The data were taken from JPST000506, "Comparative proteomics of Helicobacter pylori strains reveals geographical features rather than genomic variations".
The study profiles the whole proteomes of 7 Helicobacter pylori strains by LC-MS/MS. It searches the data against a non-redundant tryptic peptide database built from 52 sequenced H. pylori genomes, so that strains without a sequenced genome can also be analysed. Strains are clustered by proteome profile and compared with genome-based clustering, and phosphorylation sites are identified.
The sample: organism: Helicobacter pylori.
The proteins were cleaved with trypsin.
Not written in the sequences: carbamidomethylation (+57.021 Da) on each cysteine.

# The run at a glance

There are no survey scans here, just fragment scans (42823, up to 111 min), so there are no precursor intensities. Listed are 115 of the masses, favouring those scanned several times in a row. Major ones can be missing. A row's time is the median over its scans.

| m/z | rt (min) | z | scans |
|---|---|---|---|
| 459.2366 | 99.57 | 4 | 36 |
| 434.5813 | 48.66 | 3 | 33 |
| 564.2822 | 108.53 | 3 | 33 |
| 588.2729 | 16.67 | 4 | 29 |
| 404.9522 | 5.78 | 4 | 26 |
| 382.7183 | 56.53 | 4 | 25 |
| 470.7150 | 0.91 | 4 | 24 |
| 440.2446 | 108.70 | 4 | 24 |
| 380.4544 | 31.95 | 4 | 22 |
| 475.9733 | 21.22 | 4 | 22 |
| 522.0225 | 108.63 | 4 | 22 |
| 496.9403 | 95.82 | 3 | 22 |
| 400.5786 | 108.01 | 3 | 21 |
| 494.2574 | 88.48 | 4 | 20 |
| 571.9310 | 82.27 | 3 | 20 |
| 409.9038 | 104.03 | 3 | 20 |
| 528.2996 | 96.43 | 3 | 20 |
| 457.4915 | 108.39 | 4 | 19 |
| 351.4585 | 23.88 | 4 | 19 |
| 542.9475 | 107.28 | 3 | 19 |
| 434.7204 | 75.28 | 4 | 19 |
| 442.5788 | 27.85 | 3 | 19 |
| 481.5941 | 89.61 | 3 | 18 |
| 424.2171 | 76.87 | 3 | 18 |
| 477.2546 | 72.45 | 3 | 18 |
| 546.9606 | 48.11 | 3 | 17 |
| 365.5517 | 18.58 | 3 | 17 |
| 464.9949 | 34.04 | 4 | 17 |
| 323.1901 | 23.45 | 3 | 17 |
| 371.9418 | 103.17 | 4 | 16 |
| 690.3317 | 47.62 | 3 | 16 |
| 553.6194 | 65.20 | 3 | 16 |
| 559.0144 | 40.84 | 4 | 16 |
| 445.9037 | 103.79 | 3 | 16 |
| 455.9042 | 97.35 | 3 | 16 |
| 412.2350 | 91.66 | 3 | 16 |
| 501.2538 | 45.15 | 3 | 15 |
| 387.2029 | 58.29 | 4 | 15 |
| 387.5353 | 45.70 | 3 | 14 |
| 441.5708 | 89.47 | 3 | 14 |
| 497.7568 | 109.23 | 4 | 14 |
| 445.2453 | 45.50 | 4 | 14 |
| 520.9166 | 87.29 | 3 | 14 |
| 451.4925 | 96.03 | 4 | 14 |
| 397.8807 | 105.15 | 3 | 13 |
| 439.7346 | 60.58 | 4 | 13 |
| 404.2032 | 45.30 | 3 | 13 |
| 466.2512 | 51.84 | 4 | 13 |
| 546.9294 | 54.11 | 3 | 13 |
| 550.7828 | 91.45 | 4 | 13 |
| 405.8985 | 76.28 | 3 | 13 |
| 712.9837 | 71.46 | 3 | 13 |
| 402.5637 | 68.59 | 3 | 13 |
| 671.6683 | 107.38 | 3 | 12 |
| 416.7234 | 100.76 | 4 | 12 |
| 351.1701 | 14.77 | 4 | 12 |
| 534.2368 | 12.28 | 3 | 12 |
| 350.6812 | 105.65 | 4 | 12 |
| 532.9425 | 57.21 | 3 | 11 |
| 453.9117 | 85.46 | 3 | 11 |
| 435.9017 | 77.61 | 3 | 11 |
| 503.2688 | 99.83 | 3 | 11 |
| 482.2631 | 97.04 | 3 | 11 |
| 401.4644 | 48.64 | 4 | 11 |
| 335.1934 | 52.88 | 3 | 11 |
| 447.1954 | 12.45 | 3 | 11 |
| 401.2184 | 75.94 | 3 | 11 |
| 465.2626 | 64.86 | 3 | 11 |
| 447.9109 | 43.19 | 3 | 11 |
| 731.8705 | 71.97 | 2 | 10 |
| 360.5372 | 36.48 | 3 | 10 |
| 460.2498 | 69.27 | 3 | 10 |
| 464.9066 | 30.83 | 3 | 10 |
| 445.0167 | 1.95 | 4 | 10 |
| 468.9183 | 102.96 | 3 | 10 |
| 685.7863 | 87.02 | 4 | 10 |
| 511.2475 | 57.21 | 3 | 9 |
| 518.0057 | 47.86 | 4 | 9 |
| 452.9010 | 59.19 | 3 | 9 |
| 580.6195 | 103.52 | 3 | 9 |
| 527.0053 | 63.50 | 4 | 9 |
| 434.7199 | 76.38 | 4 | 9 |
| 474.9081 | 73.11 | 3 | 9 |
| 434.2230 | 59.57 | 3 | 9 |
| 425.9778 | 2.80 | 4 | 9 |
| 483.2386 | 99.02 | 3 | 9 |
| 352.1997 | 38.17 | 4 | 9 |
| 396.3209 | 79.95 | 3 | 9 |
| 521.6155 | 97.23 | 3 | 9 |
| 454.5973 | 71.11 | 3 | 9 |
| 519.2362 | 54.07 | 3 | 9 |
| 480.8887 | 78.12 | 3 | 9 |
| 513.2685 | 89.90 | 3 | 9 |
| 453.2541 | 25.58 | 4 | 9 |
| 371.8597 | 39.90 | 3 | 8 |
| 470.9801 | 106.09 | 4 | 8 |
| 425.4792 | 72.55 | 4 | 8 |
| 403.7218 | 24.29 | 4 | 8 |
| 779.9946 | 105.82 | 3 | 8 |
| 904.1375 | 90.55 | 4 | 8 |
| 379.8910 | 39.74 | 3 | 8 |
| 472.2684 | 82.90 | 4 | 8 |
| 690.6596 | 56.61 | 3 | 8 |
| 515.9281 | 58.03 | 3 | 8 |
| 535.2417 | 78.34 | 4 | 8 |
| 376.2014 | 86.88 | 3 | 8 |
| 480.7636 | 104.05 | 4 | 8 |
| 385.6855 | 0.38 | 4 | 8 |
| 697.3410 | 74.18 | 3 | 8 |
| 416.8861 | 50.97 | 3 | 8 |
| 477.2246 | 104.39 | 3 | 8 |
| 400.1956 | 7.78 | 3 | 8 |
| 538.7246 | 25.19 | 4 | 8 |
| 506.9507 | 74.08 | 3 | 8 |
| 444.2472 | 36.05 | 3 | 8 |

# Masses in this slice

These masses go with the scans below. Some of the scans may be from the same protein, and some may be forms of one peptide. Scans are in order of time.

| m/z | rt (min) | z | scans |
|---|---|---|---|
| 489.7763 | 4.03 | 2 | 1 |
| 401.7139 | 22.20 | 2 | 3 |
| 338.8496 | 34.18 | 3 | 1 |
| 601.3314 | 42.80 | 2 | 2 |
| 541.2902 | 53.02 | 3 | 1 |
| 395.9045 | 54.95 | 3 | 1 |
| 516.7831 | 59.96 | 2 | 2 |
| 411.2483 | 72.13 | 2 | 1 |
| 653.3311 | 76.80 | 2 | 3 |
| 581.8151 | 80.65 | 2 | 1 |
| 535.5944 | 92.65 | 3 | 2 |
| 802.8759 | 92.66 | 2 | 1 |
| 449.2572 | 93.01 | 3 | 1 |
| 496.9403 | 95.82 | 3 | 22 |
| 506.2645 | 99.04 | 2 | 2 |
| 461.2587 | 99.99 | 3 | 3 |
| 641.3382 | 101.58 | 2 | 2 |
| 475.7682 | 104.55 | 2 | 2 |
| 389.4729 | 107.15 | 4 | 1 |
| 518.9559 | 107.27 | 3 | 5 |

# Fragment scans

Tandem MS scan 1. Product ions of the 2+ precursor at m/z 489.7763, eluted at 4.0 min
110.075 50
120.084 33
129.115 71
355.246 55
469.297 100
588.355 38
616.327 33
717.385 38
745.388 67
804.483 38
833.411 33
Fragment assignments:
| m/z | ion |
|---|---|
| 129.115 | a1 |
| 355.246 | b3 |
| 469.297 | b4 |
| 745.388 | b6 |
Candidates, best first:
1. RVVNFESK - high

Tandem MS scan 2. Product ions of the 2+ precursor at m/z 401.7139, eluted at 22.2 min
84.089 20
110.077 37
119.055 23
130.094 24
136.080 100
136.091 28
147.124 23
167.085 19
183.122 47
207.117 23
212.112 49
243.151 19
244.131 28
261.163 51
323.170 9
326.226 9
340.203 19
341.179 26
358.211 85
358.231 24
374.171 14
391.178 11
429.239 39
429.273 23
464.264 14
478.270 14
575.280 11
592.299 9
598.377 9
Fragment assignments:
| m/z | ion |
|---|---|
| 244.131 | y2-17 |
| 341.179 | y3-17 |
| 358.211 | y3 |
| 374.171 | b3 |
| 429.239 | y4 |
| 575.280 | y5-17 |
| 592.299 | y5 |
Candidates, best first:
1. (-17.03)-QVYAPNK - high

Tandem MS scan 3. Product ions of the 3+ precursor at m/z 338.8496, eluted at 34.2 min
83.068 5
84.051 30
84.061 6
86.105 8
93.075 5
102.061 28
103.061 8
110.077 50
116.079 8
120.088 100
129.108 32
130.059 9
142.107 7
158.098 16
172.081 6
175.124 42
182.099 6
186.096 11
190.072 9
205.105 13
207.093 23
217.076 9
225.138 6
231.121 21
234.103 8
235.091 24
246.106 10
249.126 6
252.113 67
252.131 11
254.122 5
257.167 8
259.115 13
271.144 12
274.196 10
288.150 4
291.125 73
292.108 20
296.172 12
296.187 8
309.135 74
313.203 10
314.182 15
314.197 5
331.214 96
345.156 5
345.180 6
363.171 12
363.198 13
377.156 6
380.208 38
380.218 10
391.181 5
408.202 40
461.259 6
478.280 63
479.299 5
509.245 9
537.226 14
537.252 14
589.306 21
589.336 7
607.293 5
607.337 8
Fragment assignments:
| m/z | ion |
|---|---|
| 175.124 | y1 |
| 234.103 | b2-18 |
| 252.113 | b2 |
| 257.167 | y2-17 |
| 271.144 | int NGV |
| 274.196 | y2 |
| 291.125 | b3-18 |
| 292.108 | b3-17 |
| 309.135 | b3 |
| 313.203 | y3-18 |
| 314.182 | y3-17 |
| 331.214 | y3 |
| 345.180 | y6-17(2+) |
| 380.208 | a4 |
| 391.181 | b4-17 |
| 408.202 | b4 |
| 461.259 | y4-17 |
| 478.280 | y4 |
| 537.252 | b5 |
| 589.306 | y5-18 |
| 607.337 | y5 |
Candidates, best first:
1. HNGVEFGVR - very high

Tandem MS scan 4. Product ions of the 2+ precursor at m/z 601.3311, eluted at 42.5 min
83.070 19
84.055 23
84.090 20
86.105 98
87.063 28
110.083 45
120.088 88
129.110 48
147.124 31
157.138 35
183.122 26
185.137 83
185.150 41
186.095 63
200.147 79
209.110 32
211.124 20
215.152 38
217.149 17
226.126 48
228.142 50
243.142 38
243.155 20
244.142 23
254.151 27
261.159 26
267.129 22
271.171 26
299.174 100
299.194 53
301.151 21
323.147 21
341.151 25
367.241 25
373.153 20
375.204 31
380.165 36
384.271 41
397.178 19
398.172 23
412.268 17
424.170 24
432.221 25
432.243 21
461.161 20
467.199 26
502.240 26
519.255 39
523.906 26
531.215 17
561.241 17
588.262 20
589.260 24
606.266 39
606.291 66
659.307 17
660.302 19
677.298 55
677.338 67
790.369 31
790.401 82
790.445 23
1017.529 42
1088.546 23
Fragment assignments:
| m/z | ion |
|---|---|
| 157.138 | a2 |
| 261.159 | y2 |
| 299.174 | b3 |
| 375.204 | y3 |
| 432.221 | y4 |
| 519.255 | y5 |
| 589.260 | y6-17 |
| 606.291 | y6 |
| 659.307 | y7-18 |
| 660.302 | y7-17 |
| 677.338 | y7 |
| 790.401 | y8 |
| 1017.529 | y10 |
Candidates, best first:
1. IANIIASSGNNK - very high

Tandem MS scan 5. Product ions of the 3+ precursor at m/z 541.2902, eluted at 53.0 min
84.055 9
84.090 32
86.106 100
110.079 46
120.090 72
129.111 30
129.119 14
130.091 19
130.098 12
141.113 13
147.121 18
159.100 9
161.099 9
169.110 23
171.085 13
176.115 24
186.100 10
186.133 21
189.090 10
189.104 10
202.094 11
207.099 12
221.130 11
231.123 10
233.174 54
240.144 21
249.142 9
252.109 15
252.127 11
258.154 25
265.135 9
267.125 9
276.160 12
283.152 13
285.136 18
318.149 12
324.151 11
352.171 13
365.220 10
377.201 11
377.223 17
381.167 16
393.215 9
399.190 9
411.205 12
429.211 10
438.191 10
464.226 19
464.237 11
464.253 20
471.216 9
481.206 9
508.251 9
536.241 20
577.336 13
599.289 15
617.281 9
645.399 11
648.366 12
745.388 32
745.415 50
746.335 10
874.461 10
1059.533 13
Fragment assignments:
| m/z | ion |
|---|---|
| 189.104 | y3(2+) |
| 276.160 | y2 |
| 377.201 | y3 |
| 429.211 | y8-17(2+) |
| 464.237 | y4 |
| 648.366 | y6 |
| 745.415 | y7 |
| 874.461 | y8 |
Candidates, best first:
1. IFTSNGKEPAISTEK - high

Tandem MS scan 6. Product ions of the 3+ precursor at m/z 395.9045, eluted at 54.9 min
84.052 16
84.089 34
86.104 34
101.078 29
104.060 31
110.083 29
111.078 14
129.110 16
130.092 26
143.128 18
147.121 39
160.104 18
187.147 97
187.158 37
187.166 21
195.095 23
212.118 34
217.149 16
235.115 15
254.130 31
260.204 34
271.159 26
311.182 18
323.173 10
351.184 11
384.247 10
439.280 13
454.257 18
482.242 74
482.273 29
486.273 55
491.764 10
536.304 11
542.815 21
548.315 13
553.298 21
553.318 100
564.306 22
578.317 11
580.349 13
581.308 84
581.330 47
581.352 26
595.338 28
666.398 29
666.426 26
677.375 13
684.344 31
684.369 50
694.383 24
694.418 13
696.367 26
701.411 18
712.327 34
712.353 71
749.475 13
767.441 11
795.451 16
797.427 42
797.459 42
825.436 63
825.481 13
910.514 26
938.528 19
Fragment assignments:
| m/z | ion |
|---|---|
| 187.147 | a2 |
| 486.273 | y8(2+) |
| 542.815 | y9(2+) |
| 684.369 | y6-17 |
| 696.367 | b6 |
| 701.411 | y6 |
| 795.451 | b7 |
Candidates, best first:
1. TLNRPNVMIK - high

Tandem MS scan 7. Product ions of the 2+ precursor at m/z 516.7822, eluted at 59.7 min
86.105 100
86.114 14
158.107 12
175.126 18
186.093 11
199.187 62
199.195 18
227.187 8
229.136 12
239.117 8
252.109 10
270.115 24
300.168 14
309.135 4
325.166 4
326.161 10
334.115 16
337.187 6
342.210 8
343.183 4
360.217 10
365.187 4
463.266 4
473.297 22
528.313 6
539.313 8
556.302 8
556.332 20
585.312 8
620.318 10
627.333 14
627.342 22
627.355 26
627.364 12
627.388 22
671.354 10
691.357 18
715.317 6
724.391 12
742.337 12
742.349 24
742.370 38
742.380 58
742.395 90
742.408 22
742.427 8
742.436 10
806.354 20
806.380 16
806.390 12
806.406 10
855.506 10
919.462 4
Fragment assignments:
| m/z | ion |
|---|---|
| 620.318 | y5 |
| 627.355 | y6-64 |
| 691.357 | y6 |
| 742.380 | y7-64 |
| 806.380 | y7 |
| 919.462 | y8 |
Candidates, best first:
1. LIDAM(+15.99)INAR - high

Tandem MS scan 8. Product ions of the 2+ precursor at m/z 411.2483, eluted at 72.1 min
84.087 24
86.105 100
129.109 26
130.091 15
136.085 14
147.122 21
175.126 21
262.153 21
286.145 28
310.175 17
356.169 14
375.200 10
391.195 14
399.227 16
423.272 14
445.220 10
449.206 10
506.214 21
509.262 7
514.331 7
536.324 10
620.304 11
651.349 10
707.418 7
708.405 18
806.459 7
Fragment assignments:
| m/z | ion |
|---|---|
| 286.145 | b3 |
| 310.175 | y2 |
| 399.227 | b4 |
| 708.405 | y6 |
Candidates, best first:
1. IGDIIYK - high

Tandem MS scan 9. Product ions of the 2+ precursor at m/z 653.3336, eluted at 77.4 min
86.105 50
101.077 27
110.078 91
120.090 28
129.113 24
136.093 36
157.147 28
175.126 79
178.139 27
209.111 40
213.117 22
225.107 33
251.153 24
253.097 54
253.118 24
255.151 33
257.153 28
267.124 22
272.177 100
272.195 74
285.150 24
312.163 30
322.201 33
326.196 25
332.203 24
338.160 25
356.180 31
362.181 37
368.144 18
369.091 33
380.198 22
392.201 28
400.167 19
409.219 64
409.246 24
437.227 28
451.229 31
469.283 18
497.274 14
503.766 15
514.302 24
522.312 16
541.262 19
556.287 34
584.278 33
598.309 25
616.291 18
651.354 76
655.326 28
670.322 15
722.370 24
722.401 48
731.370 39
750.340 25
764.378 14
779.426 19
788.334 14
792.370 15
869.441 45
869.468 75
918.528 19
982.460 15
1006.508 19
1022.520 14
Fragment assignments:
| m/z | ion |
|---|---|
| 129.113 | imm. R |
| 272.177 | y2 |
| 451.229 | int AHLE |
| 497.274 | y4-17 |
| 503.766 | y8(2+) |
| 514.302 | y4 |
| 556.287 | a5 |
| 584.278 | b5 |
| 651.354 | y5 |
| 655.326 | b6 |
| 722.401 | y6 |
| 792.370 | b7 |
| 869.468 | y7 |
| 1006.508 | y8 |
Candidates, best first:
1. ALDHFAHLEPR - very high

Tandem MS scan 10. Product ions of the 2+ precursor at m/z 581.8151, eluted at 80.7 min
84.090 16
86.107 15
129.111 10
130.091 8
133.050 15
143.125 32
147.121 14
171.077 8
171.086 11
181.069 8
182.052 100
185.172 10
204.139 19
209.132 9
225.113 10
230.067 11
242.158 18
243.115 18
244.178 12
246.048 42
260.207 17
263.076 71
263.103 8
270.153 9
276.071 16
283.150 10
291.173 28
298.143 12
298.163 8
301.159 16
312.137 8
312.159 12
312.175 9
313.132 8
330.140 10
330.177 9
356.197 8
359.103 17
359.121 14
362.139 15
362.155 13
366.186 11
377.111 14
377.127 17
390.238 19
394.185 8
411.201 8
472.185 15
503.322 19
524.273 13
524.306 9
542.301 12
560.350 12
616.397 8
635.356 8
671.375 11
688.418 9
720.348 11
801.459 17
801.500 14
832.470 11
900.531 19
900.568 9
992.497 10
Fragment assignments:
| m/z | ion |
|---|---|
| 313.132 | b3-18 |
| 503.322 | y5 |
| 616.397 | y6 |
| 832.470 | y8 |
| 992.497 | y9 |
Candidates, best first:
1. AVCDTLIVSGK - high

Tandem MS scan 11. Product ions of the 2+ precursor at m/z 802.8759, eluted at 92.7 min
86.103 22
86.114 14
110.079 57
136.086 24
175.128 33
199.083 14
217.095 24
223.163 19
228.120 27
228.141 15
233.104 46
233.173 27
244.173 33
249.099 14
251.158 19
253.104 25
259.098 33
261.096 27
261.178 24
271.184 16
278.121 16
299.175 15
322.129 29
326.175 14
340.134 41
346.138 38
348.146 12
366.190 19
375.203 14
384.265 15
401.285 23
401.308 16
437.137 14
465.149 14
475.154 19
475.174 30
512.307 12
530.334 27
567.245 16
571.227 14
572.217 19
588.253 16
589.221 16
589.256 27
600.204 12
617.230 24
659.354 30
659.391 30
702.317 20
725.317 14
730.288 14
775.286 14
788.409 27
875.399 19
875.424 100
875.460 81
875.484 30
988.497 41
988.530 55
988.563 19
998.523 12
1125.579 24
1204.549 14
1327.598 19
Fragment assignments:
| m/z | ion |
|---|---|
| 384.265 | y3-17 |
| 401.285 | y3 |
| 530.334 | y4 |
| 600.204 | b5-17 |
| 617.230 | b5 |
| 788.409 | y6 |
| 875.460 | y7 |
| 988.530 | y8 |
| 1125.579 | y9 |
Candidates, best first:
1. YNSDHISEEEIIR - very high

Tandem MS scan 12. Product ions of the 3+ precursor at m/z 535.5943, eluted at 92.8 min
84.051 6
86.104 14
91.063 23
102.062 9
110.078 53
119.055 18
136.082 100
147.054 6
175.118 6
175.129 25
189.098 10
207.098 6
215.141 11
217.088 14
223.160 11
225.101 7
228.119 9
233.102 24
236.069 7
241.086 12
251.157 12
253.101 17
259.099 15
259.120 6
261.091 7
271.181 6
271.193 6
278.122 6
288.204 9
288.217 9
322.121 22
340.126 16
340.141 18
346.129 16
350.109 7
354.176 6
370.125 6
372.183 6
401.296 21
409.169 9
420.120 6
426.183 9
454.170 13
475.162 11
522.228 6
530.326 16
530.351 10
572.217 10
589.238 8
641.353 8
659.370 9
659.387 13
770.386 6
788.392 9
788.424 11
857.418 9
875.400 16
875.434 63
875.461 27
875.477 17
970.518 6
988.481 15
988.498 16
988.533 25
The same neutral mass as scan 11, in a different charge state and at about the same time. Shared peaks include scan 11's y4, y6 and y8.
Fragment assignments:
| m/z | ion |
|---|---|
| 175.118 | y1 |
| 261.091 | b2-17 |
| 271.181 | y2-17 |
| 288.204 | y2 |
| 530.326 | y4 |
| 641.353 | y5-18 |
| 659.370 | y5 |
| 788.424 | y6 |
| 875.434 | y7 |
| 970.518 | y8-18 |
| 988.533 | y8 |
Candidates, best first:
1. YNSDHISEEEIIR - very high

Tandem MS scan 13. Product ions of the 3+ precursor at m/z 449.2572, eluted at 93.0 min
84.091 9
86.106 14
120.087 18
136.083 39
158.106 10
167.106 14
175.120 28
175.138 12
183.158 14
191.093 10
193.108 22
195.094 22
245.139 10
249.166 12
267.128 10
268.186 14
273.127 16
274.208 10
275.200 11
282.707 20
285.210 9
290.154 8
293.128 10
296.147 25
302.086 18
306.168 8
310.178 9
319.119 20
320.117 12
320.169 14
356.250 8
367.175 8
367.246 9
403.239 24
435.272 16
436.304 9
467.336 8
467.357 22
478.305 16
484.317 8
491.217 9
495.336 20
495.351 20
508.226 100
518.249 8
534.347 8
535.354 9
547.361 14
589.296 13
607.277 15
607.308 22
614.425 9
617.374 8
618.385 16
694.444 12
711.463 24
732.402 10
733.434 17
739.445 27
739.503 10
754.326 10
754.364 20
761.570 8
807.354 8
Fragment assignments:
| m/z | ion |
|---|---|
| 175.120 | y1 |
| 273.127 | y2-17 |
| 285.210 | b2 |
| 290.154 | y2 |
| 367.246 | int RPI |
| 478.305 | b4-17 |
| 495.336 | b4 |
| 508.226 | y4 |
| 607.277 | y5 |
| 754.364 | y6 |
Candidates, best first:
1. KRPIPFVSMDR - low
2. KRPLPFVSMDR - low
These differ only by I and L, which have the same mass.

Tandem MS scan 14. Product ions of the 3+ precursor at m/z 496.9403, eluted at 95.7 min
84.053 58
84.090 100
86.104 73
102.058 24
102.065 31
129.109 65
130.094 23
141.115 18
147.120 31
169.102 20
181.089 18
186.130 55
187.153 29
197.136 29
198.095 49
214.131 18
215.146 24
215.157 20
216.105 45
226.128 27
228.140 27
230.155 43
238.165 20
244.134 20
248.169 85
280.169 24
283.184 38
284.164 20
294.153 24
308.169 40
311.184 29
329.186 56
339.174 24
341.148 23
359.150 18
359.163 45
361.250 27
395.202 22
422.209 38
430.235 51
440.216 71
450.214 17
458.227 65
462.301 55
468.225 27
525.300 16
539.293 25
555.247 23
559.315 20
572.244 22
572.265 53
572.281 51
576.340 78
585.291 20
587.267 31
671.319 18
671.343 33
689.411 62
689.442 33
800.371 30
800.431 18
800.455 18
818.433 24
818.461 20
Fragment assignments:
| m/z | ion |
|---|---|
| 329.186 | int LNT |
| 361.250 | y3 |
| 430.235 | int NTLT |
| 440.216 | b4-17 |
| 458.227 | int VKDD |
| 462.301 | y4 |
| 555.247 | b5-17 |
| 559.315 | y5-17 |
| 572.265 | b5 |
| 576.340 | y5 |
| 671.343 | b6 |
| 689.411 | y6 |
| 800.371 | b7 |
| 800.455 | y7-18 |
| 818.461 | y7 |
Candidates, best first:
1. NVKDDVELNTLTK - very high

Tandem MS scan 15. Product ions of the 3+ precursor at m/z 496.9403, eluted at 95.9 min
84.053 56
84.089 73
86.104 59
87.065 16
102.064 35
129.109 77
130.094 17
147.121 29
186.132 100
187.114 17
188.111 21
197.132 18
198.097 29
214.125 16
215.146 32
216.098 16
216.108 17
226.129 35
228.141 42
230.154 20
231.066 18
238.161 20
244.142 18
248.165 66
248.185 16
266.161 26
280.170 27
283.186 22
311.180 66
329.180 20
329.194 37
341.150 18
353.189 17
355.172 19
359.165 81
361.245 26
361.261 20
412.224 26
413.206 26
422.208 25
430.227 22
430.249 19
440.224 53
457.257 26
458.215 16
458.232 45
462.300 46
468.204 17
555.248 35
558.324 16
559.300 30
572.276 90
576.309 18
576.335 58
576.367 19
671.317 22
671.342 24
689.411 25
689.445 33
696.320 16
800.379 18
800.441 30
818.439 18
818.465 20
The same precursor as scan 14 and at about the same time. Shared peaks include scan 14's b5, b6, b7, y3, y4, y5, y6 and y7.
Fragment assignments:
| m/z | ion |
|---|---|
| 230.154 | y2-18 |
| 248.165 | y2 |
| 361.245 | y3 |
| 462.300 | y4 |
| 555.248 | b5-17 |
| 558.324 | y5-18 |
| 559.300 | y5-17 |
| 572.276 | b5 |
| 576.335 | y5 |
| 671.342 | b6 |
| 689.411 | y6 |
| 800.379 | b7 |
| 800.441 | y7-18 |
| 818.465 | y7 |
Candidates, best first:
1. NVKDDVELNTLTK - very high

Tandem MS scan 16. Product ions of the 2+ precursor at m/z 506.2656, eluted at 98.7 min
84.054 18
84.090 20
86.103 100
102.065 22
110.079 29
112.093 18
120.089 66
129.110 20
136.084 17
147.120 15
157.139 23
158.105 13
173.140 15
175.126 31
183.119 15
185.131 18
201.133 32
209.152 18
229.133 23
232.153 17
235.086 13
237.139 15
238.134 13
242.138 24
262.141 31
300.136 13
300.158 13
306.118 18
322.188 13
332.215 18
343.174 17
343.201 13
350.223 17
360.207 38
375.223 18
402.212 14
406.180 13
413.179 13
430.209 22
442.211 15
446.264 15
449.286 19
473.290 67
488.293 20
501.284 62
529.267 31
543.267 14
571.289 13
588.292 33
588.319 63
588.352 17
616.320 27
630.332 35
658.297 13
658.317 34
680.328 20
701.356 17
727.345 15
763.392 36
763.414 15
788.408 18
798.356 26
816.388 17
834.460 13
Fragment assignments:
| m/z | ion |
|---|---|
| 185.131 | b2 |
| 262.141 | y2 |
| 375.223 | y3 |
| 446.264 | y4 |
| 680.328 | y6 |
Candidates, best first:
1. LAFSM(+15.99)AIDK - high
Further peaks fit a co-eluting peptide: DRTGVEASLDIQGR [z=3] - b4 430.209, y4 473.290, b6 658.317, b8 816.388

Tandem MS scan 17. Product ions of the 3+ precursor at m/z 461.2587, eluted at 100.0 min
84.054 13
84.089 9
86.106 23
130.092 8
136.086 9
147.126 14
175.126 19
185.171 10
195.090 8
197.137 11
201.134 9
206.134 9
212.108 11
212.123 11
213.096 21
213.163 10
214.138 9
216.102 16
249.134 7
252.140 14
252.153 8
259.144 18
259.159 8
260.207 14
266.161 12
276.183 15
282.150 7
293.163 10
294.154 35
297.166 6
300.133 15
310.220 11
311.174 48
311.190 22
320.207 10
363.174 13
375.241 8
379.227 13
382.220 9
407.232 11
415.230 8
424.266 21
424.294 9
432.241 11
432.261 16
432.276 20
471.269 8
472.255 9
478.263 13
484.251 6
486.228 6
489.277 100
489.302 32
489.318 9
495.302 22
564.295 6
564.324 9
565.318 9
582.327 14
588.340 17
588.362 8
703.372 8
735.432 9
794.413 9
Fragment assignments:
| m/z | ion |
|---|---|
| 212.108 | b2 |
| 259.144 | y2-17 |
| 293.163 | b3-18 |
| 311.174 | b3 |
| 375.241 | y3 |
| 407.232 | b4-17 |
| 415.230 | y4-17 |
| 424.266 | b4 |
| 432.261 | y4 |
| 471.269 | y5-18 |
| 472.255 | y5-17 |
| 478.263 | b5-17 |
| 489.277 | y5 |
| 495.302 | b5 |
| 564.324 | b6-18 |
| 582.327 | b6 |
| 588.340 | y6 |
| 703.372 | y7 |
| 794.413 | b8 |
Candidates, best first:
1. NPVIASPDVGGVTR - very high

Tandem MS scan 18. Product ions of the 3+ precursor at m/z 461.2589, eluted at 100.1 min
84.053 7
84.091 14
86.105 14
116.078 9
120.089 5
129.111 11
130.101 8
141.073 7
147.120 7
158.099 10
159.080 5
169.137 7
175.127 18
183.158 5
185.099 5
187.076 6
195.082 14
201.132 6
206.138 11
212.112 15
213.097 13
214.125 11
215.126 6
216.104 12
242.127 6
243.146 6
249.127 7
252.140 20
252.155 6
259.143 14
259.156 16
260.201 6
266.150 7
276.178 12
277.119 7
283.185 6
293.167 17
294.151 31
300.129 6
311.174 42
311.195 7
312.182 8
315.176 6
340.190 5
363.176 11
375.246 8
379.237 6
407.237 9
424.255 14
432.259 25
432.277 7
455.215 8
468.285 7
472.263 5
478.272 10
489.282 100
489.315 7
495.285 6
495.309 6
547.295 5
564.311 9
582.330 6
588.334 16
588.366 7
Same precursor as scan 17 and at about the same time. Recurring here: scan 17's b3, b4, b6, y4 and y5.
Fragment assignments:
| m/z | ion |
|---|---|
| 259.143 | y2-17 |
| 311.174 | b3 |
| 407.237 | b4-17 |
| 424.255 | b4 |
| 432.259 | y4 |
| 468.285 | int PVIAS |
| 478.272 | b5-17 |
| 489.282 | y5 |
| 564.311 | b6-18 |
| 582.330 | b6 |
Candidates, best first:
1. NPVIASPDVGGVTR - high

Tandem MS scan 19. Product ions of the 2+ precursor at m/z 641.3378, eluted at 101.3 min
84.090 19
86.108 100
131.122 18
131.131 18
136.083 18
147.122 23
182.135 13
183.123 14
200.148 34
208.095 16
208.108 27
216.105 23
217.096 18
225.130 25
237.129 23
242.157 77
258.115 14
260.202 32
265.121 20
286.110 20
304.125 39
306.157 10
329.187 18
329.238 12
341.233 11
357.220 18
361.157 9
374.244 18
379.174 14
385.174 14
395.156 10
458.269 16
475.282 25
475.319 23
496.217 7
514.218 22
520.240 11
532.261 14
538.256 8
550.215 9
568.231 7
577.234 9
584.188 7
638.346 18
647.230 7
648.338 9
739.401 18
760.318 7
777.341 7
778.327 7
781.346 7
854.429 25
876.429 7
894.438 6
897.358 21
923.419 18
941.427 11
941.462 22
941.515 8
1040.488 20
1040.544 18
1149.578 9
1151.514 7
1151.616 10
Fragment assignments:
| m/z | ion |
|---|---|
| 260.202 | y2 |
| 357.220 | y3-17 |
| 374.244 | y3 |
| 458.269 | y4-17 |
| 475.282 | y4 |
| 638.346 | y5 |
| 739.401 | y6 |
| 854.429 | y7 |
| 941.462 | y8 |
| 1040.544 | y9 |
Candidates, best first:
1. IQVSDTYTNLK - very high

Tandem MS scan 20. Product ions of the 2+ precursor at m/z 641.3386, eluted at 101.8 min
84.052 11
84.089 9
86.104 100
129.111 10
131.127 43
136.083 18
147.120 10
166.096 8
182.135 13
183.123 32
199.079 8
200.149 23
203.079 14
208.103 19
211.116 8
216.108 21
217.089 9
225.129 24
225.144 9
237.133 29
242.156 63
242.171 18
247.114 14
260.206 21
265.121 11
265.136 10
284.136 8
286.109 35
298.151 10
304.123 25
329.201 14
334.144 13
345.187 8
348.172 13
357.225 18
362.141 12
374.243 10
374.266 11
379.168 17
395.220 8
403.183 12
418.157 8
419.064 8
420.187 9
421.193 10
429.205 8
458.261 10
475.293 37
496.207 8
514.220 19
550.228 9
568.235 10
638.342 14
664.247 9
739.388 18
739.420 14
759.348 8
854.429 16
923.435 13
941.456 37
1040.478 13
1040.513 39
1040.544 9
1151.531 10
The same precursor as scan 19. The peaks in common include that scan's y3, y4, y5, y6, y7 and y8.
Fragment assignments:
| m/z | ion |
|---|---|
| 374.243 | y3 |
| 458.261 | y4-17 |
| 475.293 | y4 |
| 638.342 | y5 |
| 739.388 | y6 |
| 854.429 | y7 |
| 923.435 | y8-18 |
| 941.456 | y8 |
| 1040.513 | y9 |
Candidates, best first:
1. IQVSDTYTNLK - very high

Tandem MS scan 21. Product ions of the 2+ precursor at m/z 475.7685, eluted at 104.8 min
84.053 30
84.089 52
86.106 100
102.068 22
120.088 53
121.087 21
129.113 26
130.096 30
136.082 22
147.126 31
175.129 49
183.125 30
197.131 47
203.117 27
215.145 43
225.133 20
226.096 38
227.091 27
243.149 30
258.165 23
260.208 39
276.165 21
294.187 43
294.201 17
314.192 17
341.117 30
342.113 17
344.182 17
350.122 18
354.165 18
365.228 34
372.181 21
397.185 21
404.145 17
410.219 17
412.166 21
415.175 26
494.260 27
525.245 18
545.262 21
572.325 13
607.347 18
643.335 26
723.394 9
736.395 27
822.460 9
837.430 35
Fragment assignments:
| m/z | ion |
|---|---|
| 197.131 | b2-18 |
| 294.187 | y2 |
| 344.182 | b3 |
| 410.219 | y7-18(2+) |
| 494.260 | y4 |
| 607.347 | y5 |
| 736.395 | y6 |
| 837.430 | y7 |
Candidates, best first:
1. ITEIEAFK - very high

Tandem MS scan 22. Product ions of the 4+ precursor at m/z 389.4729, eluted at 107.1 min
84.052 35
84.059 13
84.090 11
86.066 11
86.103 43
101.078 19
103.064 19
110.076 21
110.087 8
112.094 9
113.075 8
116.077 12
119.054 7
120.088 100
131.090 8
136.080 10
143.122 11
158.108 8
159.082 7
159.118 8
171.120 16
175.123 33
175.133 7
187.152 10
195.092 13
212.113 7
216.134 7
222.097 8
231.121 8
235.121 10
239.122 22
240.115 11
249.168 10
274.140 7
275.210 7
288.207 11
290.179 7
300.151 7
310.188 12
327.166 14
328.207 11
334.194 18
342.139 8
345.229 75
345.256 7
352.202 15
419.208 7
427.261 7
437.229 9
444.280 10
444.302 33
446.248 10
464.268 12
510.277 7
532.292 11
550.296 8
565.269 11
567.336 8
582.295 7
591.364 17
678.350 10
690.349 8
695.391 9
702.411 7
Fragment assignments:
| m/z | ion |
|---|---|
| 175.123 | y1 |
| 288.207 | y2 |
| 328.207 | y3-17 |
| 345.229 | y3 |
| 427.261 | y4-17 |
| 444.302 | y4 |
| 510.277 | b5 |
| 591.364 | y5 |
| 690.349 | b7-18 |
| 702.411 | y6-17 |
Candidates, best first:
1. GTLTHPTQQFVGLR - high

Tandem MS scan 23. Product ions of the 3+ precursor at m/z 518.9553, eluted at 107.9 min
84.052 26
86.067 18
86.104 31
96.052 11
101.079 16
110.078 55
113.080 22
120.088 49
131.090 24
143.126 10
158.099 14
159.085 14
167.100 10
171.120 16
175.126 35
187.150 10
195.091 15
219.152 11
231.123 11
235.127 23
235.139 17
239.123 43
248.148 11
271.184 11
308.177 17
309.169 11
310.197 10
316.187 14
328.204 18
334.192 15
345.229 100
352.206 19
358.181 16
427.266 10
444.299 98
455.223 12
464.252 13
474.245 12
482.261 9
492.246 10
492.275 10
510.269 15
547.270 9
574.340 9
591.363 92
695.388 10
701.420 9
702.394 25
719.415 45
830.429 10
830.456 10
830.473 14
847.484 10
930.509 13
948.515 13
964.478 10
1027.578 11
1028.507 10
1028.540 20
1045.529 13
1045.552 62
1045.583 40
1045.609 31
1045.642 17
The same neutral mass as scan 22, in a different charge state. Shared peaks include scan 22's b5, y3, y4 and y5.
Fragment assignments:
| m/z | ion |
|---|---|
| 316.187 | int TLT |
| 328.204 | y3-17 |
| 345.229 | y3 |
| 427.266 | y4-17 |
| 444.299 | y4 |
| 510.269 | b5 |
| 547.270 | b10-18(2+) |
| 574.340 | y5-17 |
| 591.363 | y5 |
| 702.394 | y6-17 |
| 719.415 | y6 |
| 830.456 | y7-17 |
| 847.484 | y7 |
| 930.509 | y8-18 |
| 948.515 | y8 |
| 964.478 | b9 |
| 1027.578 | y9-18 |
| 1028.540 | y9-17 |
| 1045.583 | y9 |
Candidates, best first:
1. GTLTHPTQQFVGLR - very high

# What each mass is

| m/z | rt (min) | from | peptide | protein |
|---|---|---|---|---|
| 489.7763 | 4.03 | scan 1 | RVVNFESK | AAA family ATPase (A0AAW8XGB3) |
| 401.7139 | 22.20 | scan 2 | (-17.03)-QVYAPNK | hopE |
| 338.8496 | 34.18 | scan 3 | HNGVEFGVR | hopE |
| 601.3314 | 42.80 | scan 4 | IANIIASSGNNK | Outer membrane protein (A0A496J7Q8) |
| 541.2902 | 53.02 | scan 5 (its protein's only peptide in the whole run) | IFTSNGKEPAISTEK | L-lactate permease (A0AAE7TS46) (rests on one peptide) |
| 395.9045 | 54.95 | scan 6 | TLNRPNVMIK | tal |
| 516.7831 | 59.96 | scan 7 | LIDAM(+15.99)INAR | Outer membrane protein (A0A496J7Q8) |
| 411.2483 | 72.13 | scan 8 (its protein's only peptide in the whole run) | IGDIIYK | Toxin (A0ABD7CC45) (rests on one peptide) |
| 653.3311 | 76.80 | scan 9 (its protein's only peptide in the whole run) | ALDHFAHLEPR | hslV (rests on one peptide) |
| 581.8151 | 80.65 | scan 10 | AVCDTLIVSGK | a variant or close relative of Riboflavin biosynthesis protein RibD (A0AAC8N348) |
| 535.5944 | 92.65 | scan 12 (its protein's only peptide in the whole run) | YNSDHISEEEIIR | yajR (rests on one peptide) |
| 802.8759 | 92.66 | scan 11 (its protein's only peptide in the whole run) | YNSDHISEEEIIR | yajR (rests on one peptide) |
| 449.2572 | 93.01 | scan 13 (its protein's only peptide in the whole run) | KRPIPFVSMDR (I or L uncertain) | Probable membrane transporter protein (A0AAE7P645) (rests on one peptide) |
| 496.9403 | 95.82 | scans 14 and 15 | NVKDDVELNTLTK | Cag pathogenicity island protein (Q75XP2) |
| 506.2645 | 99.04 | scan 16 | LAFSM(+15.99)AIDK | Cag pathogenicity island protein (Q75XP2) |
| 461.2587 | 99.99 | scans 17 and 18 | NPVIASPDVGGVTR | prs |
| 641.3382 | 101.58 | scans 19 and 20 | IQVSDTYTNLK | Uncharacterized protein (A0A7G1HNH2) |
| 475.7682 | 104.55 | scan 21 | ITEIEAFK | tal |
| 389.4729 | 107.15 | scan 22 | GTLTHPTQQFVGLR | 2-oxoacid:ferredoxin oxidoreductase subunit alpha (A0ABD7CCW7) |
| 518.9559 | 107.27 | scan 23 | GTLTHPTQQFVGLR | 2-oxoacid:ferredoxin oxidoreductase subunit alpha (A0ABD7CCW7) |

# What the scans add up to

- Scans 2 and 3: 2 peptides of Hop family outer membrane protein HopE (hopE, A0A0L0Q522). These scans cover residues 128-134 and 229-237 of its 273 residues.
- Scans 4 and 7: 2 peptides of Outer membrane protein (DD776_06370, A0A496J7Q8). These scans cover residues 856-867 and 1013-1021 of its 1230 residues.
- Scans 6 and 21: 2 peptides of Transaldolase (tal, A0A6F8E8Z3). These scans cover residues 118-127 and 273-280 of its 316 residues.
- Scans 14, 15 and 16: 2 peptides of Cag pathogenicity island protein (HP0537, Q75XP2). These scans cover residues 253-261 and 279-291 of its 376 residues.